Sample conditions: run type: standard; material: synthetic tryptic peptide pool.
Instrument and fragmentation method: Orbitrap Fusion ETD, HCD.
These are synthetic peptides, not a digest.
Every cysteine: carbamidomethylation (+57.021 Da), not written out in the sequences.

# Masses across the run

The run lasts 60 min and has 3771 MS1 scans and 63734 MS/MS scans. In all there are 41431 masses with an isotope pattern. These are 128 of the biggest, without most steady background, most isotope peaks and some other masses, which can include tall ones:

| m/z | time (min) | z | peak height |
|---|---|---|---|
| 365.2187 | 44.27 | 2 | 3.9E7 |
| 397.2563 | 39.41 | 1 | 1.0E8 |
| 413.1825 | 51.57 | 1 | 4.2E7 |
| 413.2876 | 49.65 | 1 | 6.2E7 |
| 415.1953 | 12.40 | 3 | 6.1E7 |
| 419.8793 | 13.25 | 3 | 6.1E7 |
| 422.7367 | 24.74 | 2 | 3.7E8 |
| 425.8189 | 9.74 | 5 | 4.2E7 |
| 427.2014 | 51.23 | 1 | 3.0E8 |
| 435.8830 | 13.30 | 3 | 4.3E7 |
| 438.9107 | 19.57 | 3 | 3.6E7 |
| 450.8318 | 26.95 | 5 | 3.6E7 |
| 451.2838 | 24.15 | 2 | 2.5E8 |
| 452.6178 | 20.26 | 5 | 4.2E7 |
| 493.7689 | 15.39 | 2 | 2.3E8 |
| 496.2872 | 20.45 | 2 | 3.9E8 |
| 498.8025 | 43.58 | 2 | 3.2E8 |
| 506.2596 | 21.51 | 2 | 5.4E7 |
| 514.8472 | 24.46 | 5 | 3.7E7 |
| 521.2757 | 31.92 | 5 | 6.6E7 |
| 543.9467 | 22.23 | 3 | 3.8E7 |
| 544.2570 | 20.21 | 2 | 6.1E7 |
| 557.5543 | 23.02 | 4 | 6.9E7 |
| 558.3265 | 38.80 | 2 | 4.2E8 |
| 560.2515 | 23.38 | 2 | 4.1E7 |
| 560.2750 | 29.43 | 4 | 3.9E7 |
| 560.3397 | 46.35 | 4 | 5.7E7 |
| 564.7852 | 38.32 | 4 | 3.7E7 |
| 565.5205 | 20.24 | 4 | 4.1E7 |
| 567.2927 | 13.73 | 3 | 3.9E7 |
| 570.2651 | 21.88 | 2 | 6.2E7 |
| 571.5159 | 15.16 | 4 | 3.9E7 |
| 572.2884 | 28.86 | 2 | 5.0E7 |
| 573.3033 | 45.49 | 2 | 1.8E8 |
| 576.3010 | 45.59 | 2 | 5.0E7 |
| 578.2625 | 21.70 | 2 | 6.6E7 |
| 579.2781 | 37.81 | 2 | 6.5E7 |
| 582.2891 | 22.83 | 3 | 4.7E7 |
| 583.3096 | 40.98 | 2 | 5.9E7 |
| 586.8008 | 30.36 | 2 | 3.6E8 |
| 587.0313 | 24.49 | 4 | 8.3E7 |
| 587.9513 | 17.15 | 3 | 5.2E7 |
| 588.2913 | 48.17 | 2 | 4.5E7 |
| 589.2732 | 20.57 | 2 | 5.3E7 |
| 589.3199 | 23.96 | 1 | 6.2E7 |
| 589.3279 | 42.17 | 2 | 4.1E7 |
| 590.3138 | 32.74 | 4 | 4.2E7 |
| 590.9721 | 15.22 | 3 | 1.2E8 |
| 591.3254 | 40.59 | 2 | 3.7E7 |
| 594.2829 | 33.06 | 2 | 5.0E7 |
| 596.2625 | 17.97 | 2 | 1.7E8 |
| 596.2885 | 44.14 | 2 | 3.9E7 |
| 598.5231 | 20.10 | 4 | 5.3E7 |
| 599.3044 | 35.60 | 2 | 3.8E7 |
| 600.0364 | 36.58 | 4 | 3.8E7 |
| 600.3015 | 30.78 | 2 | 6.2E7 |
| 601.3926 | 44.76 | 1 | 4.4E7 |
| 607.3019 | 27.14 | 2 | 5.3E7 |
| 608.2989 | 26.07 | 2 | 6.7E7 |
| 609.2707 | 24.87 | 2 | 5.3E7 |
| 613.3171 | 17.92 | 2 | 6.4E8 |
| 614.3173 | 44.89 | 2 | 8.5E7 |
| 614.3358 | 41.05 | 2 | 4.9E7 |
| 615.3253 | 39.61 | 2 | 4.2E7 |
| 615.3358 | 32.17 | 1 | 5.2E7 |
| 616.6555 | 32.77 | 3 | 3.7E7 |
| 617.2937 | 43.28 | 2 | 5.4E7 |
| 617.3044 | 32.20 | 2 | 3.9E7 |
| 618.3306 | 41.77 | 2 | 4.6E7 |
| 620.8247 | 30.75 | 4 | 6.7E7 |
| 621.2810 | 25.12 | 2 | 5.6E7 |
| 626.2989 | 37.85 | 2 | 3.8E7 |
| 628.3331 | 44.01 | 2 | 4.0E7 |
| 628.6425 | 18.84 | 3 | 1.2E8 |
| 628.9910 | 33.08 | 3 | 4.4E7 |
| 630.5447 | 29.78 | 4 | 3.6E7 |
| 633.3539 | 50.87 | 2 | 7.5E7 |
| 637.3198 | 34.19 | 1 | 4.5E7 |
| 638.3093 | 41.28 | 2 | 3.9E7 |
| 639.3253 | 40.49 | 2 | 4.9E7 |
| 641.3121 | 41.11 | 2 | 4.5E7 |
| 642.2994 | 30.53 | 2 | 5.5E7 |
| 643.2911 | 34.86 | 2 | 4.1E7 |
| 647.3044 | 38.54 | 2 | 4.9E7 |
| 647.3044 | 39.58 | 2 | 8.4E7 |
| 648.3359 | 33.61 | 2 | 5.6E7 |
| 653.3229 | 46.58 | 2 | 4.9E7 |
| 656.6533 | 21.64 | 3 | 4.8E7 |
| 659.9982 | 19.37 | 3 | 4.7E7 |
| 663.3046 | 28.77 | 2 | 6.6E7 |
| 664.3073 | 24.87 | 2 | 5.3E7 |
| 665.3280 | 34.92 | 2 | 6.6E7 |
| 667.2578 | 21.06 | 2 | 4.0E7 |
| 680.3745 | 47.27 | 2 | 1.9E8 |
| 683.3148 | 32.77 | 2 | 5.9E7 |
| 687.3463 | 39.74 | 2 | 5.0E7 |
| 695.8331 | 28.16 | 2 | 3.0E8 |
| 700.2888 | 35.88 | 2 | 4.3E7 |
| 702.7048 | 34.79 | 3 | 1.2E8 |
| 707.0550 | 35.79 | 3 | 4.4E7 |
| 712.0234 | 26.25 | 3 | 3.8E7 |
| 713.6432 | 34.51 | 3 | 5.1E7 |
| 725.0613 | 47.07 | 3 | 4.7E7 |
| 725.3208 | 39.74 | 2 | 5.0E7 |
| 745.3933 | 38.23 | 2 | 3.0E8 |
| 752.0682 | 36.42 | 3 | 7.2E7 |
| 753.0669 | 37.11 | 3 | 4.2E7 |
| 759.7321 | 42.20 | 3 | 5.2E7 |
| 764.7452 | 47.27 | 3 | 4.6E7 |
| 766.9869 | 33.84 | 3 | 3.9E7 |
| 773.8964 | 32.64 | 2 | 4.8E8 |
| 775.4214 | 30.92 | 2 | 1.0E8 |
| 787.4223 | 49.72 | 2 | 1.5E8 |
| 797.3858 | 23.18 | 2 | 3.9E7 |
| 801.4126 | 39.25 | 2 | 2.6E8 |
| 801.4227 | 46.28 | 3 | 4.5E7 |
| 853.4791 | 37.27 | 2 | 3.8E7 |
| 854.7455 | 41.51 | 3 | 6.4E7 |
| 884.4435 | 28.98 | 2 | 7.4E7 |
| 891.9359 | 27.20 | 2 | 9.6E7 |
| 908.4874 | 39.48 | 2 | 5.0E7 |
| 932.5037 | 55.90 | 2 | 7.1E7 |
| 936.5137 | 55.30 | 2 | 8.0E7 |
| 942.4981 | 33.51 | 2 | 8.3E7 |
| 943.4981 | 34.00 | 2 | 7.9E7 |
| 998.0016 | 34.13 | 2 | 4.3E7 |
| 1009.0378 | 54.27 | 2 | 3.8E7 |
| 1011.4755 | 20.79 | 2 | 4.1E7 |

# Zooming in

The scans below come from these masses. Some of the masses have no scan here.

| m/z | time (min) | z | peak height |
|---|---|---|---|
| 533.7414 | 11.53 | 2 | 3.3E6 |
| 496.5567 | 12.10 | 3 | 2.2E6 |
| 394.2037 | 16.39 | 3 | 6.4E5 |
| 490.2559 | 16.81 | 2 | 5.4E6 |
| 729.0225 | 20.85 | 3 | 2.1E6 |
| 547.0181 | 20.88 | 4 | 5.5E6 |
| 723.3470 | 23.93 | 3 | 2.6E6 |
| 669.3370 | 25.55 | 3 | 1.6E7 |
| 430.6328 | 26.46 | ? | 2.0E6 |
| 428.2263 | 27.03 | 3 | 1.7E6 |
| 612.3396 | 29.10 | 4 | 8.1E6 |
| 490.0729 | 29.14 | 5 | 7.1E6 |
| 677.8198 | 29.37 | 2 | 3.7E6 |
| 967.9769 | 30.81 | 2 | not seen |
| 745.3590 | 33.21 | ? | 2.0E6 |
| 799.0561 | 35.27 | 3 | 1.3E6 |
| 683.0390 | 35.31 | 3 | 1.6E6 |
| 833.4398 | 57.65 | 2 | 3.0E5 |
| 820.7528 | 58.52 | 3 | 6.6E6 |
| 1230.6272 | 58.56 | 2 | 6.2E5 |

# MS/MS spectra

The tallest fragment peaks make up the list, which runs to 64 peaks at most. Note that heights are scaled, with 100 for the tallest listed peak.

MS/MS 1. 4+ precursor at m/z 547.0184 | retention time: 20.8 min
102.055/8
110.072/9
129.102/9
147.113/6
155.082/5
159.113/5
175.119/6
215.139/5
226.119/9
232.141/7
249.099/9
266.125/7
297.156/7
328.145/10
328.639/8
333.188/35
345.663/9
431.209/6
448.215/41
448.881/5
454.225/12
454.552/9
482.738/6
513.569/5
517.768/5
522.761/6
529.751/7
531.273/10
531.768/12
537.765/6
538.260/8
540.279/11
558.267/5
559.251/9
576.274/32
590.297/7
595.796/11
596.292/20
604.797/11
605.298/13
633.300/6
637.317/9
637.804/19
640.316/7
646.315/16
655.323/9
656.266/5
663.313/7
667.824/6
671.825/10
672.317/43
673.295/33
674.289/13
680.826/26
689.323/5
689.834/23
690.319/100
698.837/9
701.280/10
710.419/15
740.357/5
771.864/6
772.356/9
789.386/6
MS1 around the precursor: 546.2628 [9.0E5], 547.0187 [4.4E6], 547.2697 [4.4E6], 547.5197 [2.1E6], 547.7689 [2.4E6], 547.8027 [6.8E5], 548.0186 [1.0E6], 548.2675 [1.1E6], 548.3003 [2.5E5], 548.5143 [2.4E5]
Marked peaks:
175.119 → y1
232.141 → y2
333.188 → y3
448.215 → y4
576.274 → y5
690.319 → y6
345.663 → y6²⁺
789.386 → y7
266.125 → b2
540.279 → b10²⁺
604.797 → b11²⁺
655.323 → b12²⁺
698.837 → b13²⁺
558.267 → y5-H2O
559.251 → y5-NH3
673.295 → y6-NH3
772.356 → y7-NH3
249.099 → b2-NH3
531.273 → b10-H2O²⁺
531.768 → b10-NH3²⁺
595.796 → b11-H2O²⁺
596.292 → b11-NH3²⁺
646.315 → b12-H2O²⁺
689.834 → b13-H2O²⁺
215.139 → TL internal
431.209 → ESTL internal
102.055 → imm E
110.072 → imm H
605.298 → b11²⁺+i
674.289 → y6-NH3+i
Likeliest peptide: QHTGKPESTLETSVNQDTGR - firm, 99%

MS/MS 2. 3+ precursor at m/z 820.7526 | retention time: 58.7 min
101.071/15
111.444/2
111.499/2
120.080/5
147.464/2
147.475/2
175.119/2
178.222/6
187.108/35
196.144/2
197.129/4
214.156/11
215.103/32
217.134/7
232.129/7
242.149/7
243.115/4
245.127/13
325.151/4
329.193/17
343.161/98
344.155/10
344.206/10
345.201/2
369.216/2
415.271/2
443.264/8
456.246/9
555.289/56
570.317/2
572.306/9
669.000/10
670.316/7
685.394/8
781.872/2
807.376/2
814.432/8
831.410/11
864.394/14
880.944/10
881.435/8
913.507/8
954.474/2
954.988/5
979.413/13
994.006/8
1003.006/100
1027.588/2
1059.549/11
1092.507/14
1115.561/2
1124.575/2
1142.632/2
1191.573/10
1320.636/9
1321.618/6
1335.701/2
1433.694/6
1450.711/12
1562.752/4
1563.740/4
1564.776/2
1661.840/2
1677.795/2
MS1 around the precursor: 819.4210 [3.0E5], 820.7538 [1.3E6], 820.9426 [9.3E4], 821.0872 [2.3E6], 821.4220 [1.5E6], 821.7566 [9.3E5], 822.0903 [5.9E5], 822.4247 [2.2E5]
Marked peaks:
175.119 → y1
329.193 → y3
555.289 → y5
670.316 → y6
807.376 → y7
864.394 → y8
979.413 → y9
1092.507 → y10
1191.573 → y11
1433.694 → y13
1562.752 → y14
781.872 → y14²⁺
831.410 → y15²⁺
880.944 → y16²⁺
954.474 → y17²⁺
1003.006 → y18²⁺
1059.549 → y19²⁺
215.103 → b2
343.161 → b3
456.246 → b4
994.006 → y18-H2O²⁺
325.151 → b3-H2O
187.108 → a2
214.156 → QI-CO internal
217.134 → PF-CO internal
242.149 → QI internal
245.127 → PF internal
443.264 → PFVV internal
572.306 → PFVVE internal
685.394 → PFVVEL internal
101.071 → imm Q
120.080 → imm F
881.435 → y16²⁺+i
1563.740 → y14+i
Likeliest peptide: DVQIPFVVELEVLDGHDPEPGR - firm, 99%

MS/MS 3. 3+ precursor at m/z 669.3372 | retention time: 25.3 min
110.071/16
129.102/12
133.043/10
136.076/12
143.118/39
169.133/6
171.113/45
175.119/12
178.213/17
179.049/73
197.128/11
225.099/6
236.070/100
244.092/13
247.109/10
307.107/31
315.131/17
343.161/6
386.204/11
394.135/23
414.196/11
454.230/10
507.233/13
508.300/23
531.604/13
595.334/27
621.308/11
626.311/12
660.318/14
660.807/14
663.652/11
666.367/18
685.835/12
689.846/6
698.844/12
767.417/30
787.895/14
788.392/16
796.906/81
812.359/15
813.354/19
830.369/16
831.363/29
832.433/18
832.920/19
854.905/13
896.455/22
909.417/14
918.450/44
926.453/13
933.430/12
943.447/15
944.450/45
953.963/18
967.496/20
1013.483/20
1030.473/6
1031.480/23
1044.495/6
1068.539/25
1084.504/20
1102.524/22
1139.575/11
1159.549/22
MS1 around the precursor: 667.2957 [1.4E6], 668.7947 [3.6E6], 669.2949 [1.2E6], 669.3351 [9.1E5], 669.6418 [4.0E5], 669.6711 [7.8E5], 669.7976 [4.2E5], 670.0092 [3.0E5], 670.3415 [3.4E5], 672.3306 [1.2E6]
Marked peaks:
175.119 → y1
508.300 → y4
595.334 → y5
666.367 → y6
767.417 → y7
896.455 → y8
967.496 → y9
1068.539 → y10
1139.575 → y11
698.844 → y13²⁺
796.906 → y15²⁺
832.433 → y16²⁺
918.450 → y18²⁺
953.963 → y19²⁺
171.113 → b2
343.161 → b4
414.196 → b5
689.846 → y13-H2O²⁺
787.895 → y15-H2O²⁺
788.392 → y15-NH3²⁺
143.118 → a2
386.204 → a5
663.652 → parent-NH3³⁺
169.133 → PV-CO internal
197.128 → PV internal
244.092 → AGD internal
315.131 → AGDA internal
454.230 → PVEQ internal
626.311 → PVEQAT internal
110.071 → imm H
Likeliest peptide: VAGDAPVEQATAETASPVHR - firm, 99%

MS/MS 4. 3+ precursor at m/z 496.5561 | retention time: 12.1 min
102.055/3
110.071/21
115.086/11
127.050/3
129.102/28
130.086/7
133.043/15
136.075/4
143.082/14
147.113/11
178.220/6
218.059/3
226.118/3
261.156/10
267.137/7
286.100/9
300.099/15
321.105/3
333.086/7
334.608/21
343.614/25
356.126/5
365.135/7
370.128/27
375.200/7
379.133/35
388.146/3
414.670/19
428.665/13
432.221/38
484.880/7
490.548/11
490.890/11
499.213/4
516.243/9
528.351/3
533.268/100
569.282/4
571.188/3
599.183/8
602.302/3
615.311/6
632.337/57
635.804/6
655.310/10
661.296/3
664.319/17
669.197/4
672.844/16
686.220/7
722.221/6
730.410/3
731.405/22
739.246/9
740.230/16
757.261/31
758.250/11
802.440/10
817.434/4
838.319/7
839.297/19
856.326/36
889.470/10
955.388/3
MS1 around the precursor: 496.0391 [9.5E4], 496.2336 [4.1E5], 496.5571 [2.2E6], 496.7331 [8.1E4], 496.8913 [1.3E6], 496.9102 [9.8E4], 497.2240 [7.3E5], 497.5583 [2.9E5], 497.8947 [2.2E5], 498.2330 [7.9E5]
Marked peaks:
147.113 → y1
261.156 → y2
375.200 → y3
432.221 → y4
533.268 → y5
267.137 → y5²⁺
632.337 → y6
731.405 → y7
802.440 → y8
889.470 → y9
635.804 → y12²⁺
664.319 → y13²⁺
218.059 → b2
333.086 → b3
599.183 → b5
300.099 → b5²⁺
686.220 → b6
343.614 → b6²⁺
757.261 → b7
379.133 → b7²⁺
856.326 → b8
428.665 → b8²⁺
955.388 → b9
129.102 → y1-H2O
130.086 → y1-NH3
516.243 → y5-NH3
615.311 → y6-NH3
569.282 → y11-H2O²⁺
655.310 → y13-H2O²⁺
334.608 → b6-H2O²⁺
739.246 → b7-H2O
370.128 → b7-H2O²⁺
838.319 → b8-H2O
133.043 → a1
571.188 → a5
490.548 → parent-H2O³⁺
102.055 → imm E
110.071 → imm H
490.890 → parent-H2O³⁺+i
Likeliest peptide: CGDEHSAVVTGNNK - firm, 99%

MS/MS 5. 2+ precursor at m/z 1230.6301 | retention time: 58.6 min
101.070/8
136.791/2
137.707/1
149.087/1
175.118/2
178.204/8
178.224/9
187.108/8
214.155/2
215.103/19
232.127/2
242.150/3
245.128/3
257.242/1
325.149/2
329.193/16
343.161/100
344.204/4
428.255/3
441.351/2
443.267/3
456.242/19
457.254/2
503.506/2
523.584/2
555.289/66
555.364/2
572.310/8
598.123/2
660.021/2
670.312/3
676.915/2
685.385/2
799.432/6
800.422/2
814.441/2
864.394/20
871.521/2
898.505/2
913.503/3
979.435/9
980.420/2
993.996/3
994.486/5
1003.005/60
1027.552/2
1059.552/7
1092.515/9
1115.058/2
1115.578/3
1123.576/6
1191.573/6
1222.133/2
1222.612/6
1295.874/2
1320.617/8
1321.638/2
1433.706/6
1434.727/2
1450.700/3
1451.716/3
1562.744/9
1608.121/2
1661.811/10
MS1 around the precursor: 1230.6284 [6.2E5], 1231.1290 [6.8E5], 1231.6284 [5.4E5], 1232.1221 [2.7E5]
Same neutral mass as scan 2, at another charge and at about the same time. Shared peaks include that scan's y6, y8, y10, y11, y13, y14, y18²⁺ and y19²⁺.
Marked peaks:
175.118 → y1
329.193 → y3
555.289 → y5
670.312 → y6
864.394 → y8
1092.515 → y10
1191.573 → y11
1320.617 → y12
1433.706 → y13
1562.744 → y14
1661.811 → y15
1003.005 → y18²⁺
1059.552 → y19²⁺
1123.576 → y20²⁺
215.103 → b2
343.161 → b3
456.242 → b4
799.432 → b7
898.505 → b8
1027.552 → b9
1115.058 → b20²⁺
993.996 → y18-H2O²⁺
994.486 → y18-NH3²⁺
325.149 → b3-H2O
187.108 → a2
428.255 → a4
214.155 → QI-CO internal
242.150 → QI internal
245.128 → PF internal
443.267 → PFVV internal
572.310 → PFVVE internal
685.385 → PFVVEL internal
101.070 → imm Q
800.422 → b7+i
1115.578 → b20²⁺+i
1321.638 → y12+i
1434.727 → y13+i
Likeliest peptide: DVQIPFVVELEVLDGHDPEPGR - firm, 99%

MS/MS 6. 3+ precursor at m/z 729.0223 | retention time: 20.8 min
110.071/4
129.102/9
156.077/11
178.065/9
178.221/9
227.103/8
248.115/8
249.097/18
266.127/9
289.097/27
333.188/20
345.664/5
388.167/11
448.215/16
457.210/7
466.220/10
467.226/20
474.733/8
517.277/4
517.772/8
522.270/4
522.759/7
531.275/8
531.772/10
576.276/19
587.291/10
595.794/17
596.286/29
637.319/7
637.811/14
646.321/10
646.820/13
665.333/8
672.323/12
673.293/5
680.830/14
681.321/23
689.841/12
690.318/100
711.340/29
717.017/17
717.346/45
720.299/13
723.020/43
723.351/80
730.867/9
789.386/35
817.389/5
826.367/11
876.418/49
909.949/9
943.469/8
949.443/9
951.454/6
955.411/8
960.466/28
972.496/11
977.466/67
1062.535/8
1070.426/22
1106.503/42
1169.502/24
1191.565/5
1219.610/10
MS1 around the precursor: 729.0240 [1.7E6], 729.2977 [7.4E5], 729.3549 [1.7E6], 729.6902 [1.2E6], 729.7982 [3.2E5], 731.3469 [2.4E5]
The same neutral mass as scan 1, at another charge and at about the same time. Shared peaks include that scan's b2, y3, y4, y5, y6, y6²⁺ and y7.
Marked peaks:
333.188 → y3
448.215 → y4
576.276 → y5
690.318 → y6
345.664 → y6²⁺
789.386 → y7
876.418 → y8
977.466 → y9
1106.503 → y10
1219.610 → y11
817.389 → y15²⁺
909.949 → y17²⁺
960.466 → y18²⁺
266.127 → b2
673.293 → y6-NH3
951.454 → y18-H2O²⁺
248.115 → b2-H2O
249.097 → b2-NH3
949.443 → b9-NH3
474.733 → b9-H2O²⁺
1062.535 → b10-NH3
531.275 → b10-H2O²⁺
531.772 → b10-NH3²⁺
1191.565 → b11-NH3
595.794 → b11-H2O²⁺
596.286 → b11-NH3²⁺
646.321 → b12-H2O²⁺
646.820 → b12-NH3²⁺
689.841 → b13-H2O²⁺
723.020 → parent-H2O³⁺
723.351 → parent-NH3³⁺
227.103 → PE internal
457.210 → VNQD internal
110.071 → imm H
Likeliest peptide: QHTGKPESTLETSVNQDTGR - firm, 99%

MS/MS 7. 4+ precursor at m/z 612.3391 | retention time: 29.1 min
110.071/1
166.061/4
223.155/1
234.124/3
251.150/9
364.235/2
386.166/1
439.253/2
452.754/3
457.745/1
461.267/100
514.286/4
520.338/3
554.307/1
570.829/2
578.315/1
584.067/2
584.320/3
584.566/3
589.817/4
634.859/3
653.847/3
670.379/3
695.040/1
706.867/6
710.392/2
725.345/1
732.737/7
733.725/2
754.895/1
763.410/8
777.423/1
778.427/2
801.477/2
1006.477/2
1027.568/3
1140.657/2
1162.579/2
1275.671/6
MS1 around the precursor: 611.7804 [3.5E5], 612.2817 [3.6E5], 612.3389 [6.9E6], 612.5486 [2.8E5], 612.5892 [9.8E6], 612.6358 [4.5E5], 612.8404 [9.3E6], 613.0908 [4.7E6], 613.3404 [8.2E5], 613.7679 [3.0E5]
Marked peaks:
461.267 → y8²⁺
554.307 → y10²⁺
589.817 → y11²⁺
653.847 → y12²⁺
710.392 → y13²⁺
695.040 → y19³⁺
732.737 → y20³⁺
778.427 → y21³⁺
584.067 → y21⁴⁺
251.150 → b2
364.235 → b3
520.338 → b4
801.477 → b7
1027.568 → b9
514.286 → b9²⁺
1140.657 → b10
570.829 → b10²⁺
634.859 → b11²⁺
670.379 → b12²⁺
763.410 → b14²⁺
452.754 → y8-NH3²⁺
754.895 → b14-NH3²⁺
223.155 → a2
386.166 → QAAD internal
110.071 → imm H
584.320 → y21⁴⁺+i
584.566 → y21⁴⁺+2i
Likeliest peptide: IHLRPPSPEIQAADPPTPRPTR - firm, 99%

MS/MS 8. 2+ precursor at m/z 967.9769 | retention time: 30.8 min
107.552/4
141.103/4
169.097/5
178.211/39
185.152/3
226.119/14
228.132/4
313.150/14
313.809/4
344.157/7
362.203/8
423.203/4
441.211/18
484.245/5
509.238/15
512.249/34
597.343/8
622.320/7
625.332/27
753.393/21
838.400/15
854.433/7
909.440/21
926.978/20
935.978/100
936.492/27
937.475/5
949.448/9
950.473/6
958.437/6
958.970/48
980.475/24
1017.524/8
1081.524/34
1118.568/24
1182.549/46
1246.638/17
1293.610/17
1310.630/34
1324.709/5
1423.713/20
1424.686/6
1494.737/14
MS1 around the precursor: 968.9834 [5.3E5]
Marked peaks:
362.203 → y3
509.238 → y4
622.320 → y5
838.400 → y7
909.440 → y8
980.475 → y9
1081.524 → y10
1310.630 → y12
1423.713 → y13
1494.737 → y14
169.097 → b2
226.119 → b3
313.150 → b4
441.211 → b5
512.249 → b6
625.332 → b7
753.393 → b8
854.433 → b9
1017.524 → y10-CH4SO
1118.568 → y11-CH4SO
1246.638 → y12-CH4SO
1293.610 → y12-NH3
423.203 → b5-H2O
937.475 → b10-H2O
141.103 → a2
597.343 → a7
935.978 → parent-CH4SO²⁺
958.970 → parent-H2O²⁺
344.157 → AGSQ internal
936.492 → parent-CH4SO²⁺+i
Likeliest peptide: PAGSQALQTTAASELM(ox)SQK - firm, 99%

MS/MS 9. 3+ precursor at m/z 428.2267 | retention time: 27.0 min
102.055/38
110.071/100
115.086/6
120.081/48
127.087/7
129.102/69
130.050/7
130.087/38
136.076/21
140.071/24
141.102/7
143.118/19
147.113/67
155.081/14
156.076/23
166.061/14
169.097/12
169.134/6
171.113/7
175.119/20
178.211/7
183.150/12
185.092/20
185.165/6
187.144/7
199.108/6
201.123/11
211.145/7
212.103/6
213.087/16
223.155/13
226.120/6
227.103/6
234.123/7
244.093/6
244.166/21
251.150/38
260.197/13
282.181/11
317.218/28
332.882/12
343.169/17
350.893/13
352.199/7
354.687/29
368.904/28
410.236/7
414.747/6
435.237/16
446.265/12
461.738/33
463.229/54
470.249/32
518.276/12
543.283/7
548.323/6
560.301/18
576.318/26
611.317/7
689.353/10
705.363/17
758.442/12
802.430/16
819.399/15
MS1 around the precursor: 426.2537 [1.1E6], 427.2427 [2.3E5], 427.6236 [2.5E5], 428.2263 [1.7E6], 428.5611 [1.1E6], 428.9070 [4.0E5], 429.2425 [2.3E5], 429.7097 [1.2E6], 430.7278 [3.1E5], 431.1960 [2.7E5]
Marked peaks:
147.113 → y1
260.197 → y2
317.218 → y3
446.265 → y4
560.301 → y5
689.353 → y6
802.430 → y7
470.249 → y8²⁺
129.102 → y1-H2O
130.087 → y1-NH3
543.283 → y5-NH3
461.738 → y8-NH3²⁺
518.276 → y9-NH3²⁺
213.087 → b2-H2O
463.229 → b4-H2O
576.318 → b5-H2O
705.363 → b6-H2O
819.399 → b7-H2O
102.055 → a1
143.118 → GL-CO internal
171.113 → GL internal
223.155 → IH-CO internal
244.093 → EN internal
251.150 → IH internal
352.199 → TIH internal
110.071 → imm H
Likeliest peptide: ETIHLENEGLK - firm, 99%

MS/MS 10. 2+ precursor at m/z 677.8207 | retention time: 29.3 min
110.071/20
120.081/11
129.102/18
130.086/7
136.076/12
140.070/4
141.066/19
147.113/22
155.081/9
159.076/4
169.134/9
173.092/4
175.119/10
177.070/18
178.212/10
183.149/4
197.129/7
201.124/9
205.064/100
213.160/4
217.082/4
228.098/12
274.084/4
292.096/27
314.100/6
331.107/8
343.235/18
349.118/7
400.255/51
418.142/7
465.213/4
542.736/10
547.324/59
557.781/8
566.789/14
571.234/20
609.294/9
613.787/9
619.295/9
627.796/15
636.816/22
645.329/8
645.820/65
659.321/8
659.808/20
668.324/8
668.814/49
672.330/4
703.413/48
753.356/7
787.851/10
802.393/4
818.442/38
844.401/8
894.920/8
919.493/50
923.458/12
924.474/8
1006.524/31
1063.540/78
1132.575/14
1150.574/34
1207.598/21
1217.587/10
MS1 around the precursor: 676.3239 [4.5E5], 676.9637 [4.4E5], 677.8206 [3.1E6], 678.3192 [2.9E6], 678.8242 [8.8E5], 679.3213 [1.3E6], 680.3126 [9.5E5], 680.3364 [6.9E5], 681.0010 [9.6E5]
Marked peaks:
147.113 → y1
343.235 → y3
400.255 → y4
547.324 → y5
703.413 → y7
818.442 → y8
919.493 → y9
1006.524 → y10
1063.540 → y11
1150.574 → y12
1207.598 → y13
205.064 → b2
292.096 → b3
349.118 → b4
129.102 → y1-H2O
130.086 → y1-NH3
566.789 → y12-H2O²⁺
141.066 → b2-CH4SO
228.098 → b3-CH4SO
274.084 → b3-H2O
331.107 → b4-H2O
418.142 → b5-H2O
177.070 → a2
645.820 → parent-CH4SO²⁺
668.814 → parent-H2O²⁺
155.081 → GP internal
169.134 → PV-CO internal
197.129 → PV internal
217.082 → TD internal
120.081 → imm F
Likeliest peptide: M(ox)GSGSTDGVFGPVK - firm, 99%

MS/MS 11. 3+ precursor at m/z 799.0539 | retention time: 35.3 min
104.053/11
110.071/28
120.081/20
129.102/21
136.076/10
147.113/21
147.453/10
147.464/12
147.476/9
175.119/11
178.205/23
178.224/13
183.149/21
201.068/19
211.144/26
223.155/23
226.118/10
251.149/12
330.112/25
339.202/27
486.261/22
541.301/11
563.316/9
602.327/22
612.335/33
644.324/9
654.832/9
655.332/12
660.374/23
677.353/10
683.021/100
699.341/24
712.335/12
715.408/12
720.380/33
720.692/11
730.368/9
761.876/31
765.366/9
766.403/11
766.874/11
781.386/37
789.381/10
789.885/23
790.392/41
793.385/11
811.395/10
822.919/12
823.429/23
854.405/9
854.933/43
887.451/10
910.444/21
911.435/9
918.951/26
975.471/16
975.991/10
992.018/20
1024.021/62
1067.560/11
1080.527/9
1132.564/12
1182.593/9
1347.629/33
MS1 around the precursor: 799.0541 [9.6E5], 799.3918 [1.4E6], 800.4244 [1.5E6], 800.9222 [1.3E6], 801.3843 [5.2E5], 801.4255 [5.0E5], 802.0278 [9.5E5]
Marked peaks:
175.119 → y1
602.327 → y6
715.408 → y7
654.832 → y12²⁺
712.335 → y13²⁺
761.876 → y14²⁺
811.395 → y15²⁺
854.933 → y16²⁺
918.951 → y17²⁺
975.471 → y18²⁺
1024.021 → y19²⁺
683.021 → y19³⁺
822.919 → y16-CH4SO²⁺
910.444 → y17-NH3²⁺
992.018 → y19-CH4SO²⁺
201.068 → b2-H2O
330.112 → b3-H2O
854.405 → b8-H2O
339.202 → PLQ internal
104.053 → imm M
110.071 → imm H
655.332 → y12²⁺+i
823.429 → y16-CH4SO²⁺+i
Likeliest peptide: MSEPLQSVVDHM(ox)ATHLGVSPSR via the M+1 peak - good, 90%

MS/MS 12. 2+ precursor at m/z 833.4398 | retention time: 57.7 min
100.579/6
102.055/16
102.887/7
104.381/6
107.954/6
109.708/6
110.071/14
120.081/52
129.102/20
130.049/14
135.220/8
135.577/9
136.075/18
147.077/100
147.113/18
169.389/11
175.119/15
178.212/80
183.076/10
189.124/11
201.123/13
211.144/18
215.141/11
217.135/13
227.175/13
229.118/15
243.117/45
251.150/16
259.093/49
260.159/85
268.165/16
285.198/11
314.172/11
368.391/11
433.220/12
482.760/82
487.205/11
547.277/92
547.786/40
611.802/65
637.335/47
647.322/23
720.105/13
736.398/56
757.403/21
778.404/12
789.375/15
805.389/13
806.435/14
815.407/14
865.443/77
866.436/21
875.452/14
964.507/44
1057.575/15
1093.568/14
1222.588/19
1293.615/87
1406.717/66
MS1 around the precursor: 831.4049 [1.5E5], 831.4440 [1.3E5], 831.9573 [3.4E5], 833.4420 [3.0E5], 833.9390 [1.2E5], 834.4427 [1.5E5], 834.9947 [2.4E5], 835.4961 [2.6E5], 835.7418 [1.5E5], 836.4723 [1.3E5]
Marked peaks:
147.077 → y1
260.159 → y2
251.150 → b2
637.335 → b6
736.398 → b7
865.443 → b8
433.220 → b8²⁺
964.507 → b9
482.760 → b9²⁺
1093.568 → b10
547.277 → b10²⁺
1222.588 → b11
611.802 → b11²⁺
1293.615 → b12
647.322 → b12²⁺
1406.717 → b13
130.049 → y1-NH3
201.123 → LS internal
227.175 → LI internal
229.118 → VE internal
259.093 → EE internal
314.172 → EAL internal
487.205 → EVEE internal
102.055 → imm E
110.071 → imm H
547.786 → b10²⁺+i
866.436 → b8+i
Likeliest peptide: HLSDAIVEVEEALIQ - firm, 99%

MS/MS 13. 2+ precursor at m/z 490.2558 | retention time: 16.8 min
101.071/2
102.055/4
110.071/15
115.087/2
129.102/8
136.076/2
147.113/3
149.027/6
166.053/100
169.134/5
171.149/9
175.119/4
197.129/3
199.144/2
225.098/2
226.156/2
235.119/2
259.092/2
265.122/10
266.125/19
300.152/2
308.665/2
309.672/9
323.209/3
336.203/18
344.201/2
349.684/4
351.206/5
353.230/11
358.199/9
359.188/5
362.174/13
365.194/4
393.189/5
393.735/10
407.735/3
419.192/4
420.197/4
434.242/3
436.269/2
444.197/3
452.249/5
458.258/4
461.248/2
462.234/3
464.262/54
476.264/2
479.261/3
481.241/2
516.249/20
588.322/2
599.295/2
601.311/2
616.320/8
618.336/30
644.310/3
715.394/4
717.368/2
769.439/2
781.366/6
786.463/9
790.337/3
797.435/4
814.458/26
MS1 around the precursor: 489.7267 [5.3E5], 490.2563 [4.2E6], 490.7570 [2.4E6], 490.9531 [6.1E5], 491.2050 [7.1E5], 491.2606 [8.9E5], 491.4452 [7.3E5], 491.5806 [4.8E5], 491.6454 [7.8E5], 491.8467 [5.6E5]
Marked peaks:
166.053 → y1
265.122 → y2
362.174 → y3
419.192 → y4
516.249 → y5
644.310 → y6
781.366 → y7
199.144 → b2
336.203 → b3
464.262 → b4
618.336 → b6
309.672 → b6²⁺
715.394 → b7
358.199 → b7²⁺
814.458 → b8
407.735 → b8²⁺
102.055 → y1-CH4SO
452.249 → y5-CH4SO
717.368 → y7-CH4SO
601.311 → b6-NH3
349.684 → b7-NH3²⁺
797.435 → b8-NH3
171.149 → a2
436.269 → a4
786.463 → a8
458.258 → parent-CH4SO²⁺
169.134 → PV-CO internal
197.129 → PV internal
266.125 → HQ internal
351.206 → PGPV internal
365.194 → VHQ internal
420.197 → HQPG internal
101.071 → imm Q
110.071 → imm H
Likeliest peptide: VVHQPGPVM(ox) - firm, 99%

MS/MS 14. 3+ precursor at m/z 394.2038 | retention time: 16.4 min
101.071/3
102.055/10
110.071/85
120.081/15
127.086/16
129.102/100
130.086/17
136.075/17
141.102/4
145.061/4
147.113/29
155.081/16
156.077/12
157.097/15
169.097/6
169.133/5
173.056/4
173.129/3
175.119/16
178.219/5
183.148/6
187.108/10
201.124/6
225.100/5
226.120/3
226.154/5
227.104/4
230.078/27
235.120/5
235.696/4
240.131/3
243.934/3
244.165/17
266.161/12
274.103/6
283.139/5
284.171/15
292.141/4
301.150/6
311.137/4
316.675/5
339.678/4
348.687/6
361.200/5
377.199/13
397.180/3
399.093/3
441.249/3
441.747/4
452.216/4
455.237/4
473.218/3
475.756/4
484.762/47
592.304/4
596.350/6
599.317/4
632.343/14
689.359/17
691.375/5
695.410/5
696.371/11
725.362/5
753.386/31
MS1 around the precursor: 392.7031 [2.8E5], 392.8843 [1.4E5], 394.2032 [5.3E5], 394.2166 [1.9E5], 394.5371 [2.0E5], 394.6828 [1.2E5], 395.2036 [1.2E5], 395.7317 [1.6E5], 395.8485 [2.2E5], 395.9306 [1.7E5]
Marked peaks:
147.113 → y1
284.171 → y2
599.317 → y5
696.371 → y6
348.687 → y6²⁺
753.386 → y7
377.199 → y7²⁺
455.237 → y9²⁺
129.102 → y1-H2O
130.086 → y1-NH3
266.161 → y2-H2O
339.678 → y6-H2O²⁺
311.137 → b4-H2O
187.108 → a2
230.078 → DGG internal
110.071 → imm H
Likeliest peptide: VDGGVGPDTVHK - firm, 99%

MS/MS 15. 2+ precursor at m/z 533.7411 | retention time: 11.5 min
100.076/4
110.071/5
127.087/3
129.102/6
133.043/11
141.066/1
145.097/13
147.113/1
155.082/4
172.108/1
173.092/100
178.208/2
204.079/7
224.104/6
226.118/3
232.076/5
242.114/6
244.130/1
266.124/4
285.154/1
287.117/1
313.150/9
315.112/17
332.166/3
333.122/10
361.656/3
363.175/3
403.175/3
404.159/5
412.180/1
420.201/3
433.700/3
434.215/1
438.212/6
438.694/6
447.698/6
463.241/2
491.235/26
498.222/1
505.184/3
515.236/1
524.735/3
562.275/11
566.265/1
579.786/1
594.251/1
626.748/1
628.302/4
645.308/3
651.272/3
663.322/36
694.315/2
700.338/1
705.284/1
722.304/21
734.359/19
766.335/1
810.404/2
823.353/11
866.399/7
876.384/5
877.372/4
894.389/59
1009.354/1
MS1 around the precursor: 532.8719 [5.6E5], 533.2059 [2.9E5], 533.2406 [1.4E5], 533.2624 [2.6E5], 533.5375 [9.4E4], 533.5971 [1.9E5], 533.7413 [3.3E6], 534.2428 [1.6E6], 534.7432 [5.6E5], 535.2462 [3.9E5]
Marked peaks:
244.130 → y3
438.212 → y5
566.265 → y6
663.322 → y7
332.166 → y7²⁺
734.359 → y8
498.222 → y10²⁺
173.092 → b2
333.122 → b3
404.159 → b4
766.335 → b7
823.353 → b8
412.180 → b8²⁺
894.389 → b9
447.698 → b9²⁺
226.118 → y3-H2O
155.082 → b2-H2O
315.112 → b3-H2O
403.175 → b8-H2O²⁺
876.384 → b9-H2O
877.372 → b9-NH3
438.694 → b9-H2O²⁺
145.097 → a2
866.399 → a9
524.735 → parent-H2O²⁺
204.079 → CA-CO internal
232.076 → CA internal
266.124 → QH internal
363.175 → PQH internal
420.201 → PQHG internal
434.215 → APQH internal
491.235 → PQHGA internal
110.071 → imm H
133.043 → imm C(cam)
Likeliest peptide: ATCAPQHGAPG - firm, 99%

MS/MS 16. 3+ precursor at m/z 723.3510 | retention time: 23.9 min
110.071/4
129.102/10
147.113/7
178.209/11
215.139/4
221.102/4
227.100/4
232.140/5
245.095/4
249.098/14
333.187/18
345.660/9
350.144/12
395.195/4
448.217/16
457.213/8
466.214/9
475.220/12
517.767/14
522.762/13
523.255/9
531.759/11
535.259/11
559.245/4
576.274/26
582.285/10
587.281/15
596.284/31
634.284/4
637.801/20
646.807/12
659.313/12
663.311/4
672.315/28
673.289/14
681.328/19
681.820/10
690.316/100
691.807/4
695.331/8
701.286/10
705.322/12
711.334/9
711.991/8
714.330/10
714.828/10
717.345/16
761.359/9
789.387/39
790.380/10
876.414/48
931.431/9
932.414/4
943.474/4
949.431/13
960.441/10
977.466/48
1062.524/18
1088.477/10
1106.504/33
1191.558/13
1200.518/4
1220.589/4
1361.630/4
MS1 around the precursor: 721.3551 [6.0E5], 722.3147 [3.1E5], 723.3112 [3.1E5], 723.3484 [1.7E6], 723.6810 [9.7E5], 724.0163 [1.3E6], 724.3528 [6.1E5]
Against scan 1, the neutral mass is about 17.01 Da lighter. The peaks in common include scan 1's y2, y3, y4, y5, y6, y6²⁺ and y7. Shifted by that mass, divided by the ion's charge: that scan's b11²⁺ to 596.284, b12²⁺ to 646.807.
Marked peaks:
232.140 → y2
333.187 → y3
448.217 → y4
576.274 → y5
690.316 → y6
345.660 → y6²⁺
789.387 → y7
395.195 → y7²⁺
876.414 → y8
977.466 → y9
1106.504 → y10
249.098 → b2
350.144 → b3
535.259 → b5
761.359 → b7
949.431 → b9
475.220 → b9²⁺
1062.524 → b10
531.759 → b10²⁺
1191.558 → b11
596.284 → b11²⁺
646.807 → b12²⁺
559.245 → y5-NH3
672.315 → y6-H2O
673.289 → y6-NH3
1088.477 → y10-H2O
695.331 → y13-H2O²⁺
931.431 → b9-H2O
932.414 → b9-NH3
466.214 → b9-H2O²⁺
522.762 → b10-H2O²⁺
523.255 → b10-NH3²⁺
587.281 → b11-H2O²⁺
637.801 → b12-H2O²⁺
1361.630 → b13-H2O
681.328 → b13-H2O²⁺
681.820 → b13-NH3²⁺
221.102 → a2
717.345 → parent-H2O³⁺
215.139 → TL internal
227.100 → PE internal
110.071 → imm H
790.380 → y7+i
Likeliest peptide: (pyro)-QHTGKPESTLETSVNQDTGR - good, 90%

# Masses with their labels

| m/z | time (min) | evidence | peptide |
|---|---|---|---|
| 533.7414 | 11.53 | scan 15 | ATCAPQHGAPG |
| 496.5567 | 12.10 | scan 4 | CGDEHSAVVTGNNK |
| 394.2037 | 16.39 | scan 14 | VDGGVGPDTVHK |
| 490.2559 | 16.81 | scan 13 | VVHQPGPVM(ox) |
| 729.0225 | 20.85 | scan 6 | QHTGKPESTLETSVNQDTGR |
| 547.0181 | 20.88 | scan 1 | QHTGKPESTLETSVNQDTGR |
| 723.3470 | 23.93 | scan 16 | (pyro)-QHTGKPESTLETSVNQDTGR |
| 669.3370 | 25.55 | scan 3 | VAGDAPVEQATAETASPVHR |
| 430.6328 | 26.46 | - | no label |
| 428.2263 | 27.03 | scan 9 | ETIHLENEGLK |
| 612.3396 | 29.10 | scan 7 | IHLRPPSPEIQAADPPTPRPTR |
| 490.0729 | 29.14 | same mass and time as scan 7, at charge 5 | IHLRPPSPEIQAADPPTPRPTR |
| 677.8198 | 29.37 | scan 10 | M(ox)GSGSTDGVFGPVK |
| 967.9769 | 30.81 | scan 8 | PAGSQALQTTAASELM(ox)SQK |
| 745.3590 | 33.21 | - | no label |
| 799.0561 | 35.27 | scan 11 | MSEPLQSVVDHM(ox)ATHLGVSPSR via the M+1 peak |
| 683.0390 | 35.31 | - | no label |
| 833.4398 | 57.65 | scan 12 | HLSDAIVEVEEALIQ |
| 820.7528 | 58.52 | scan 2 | DVQIPFVVELEVLDGHDPEPGR |
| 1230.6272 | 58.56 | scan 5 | DVQIPFVVELEVLDGHDPEPGR |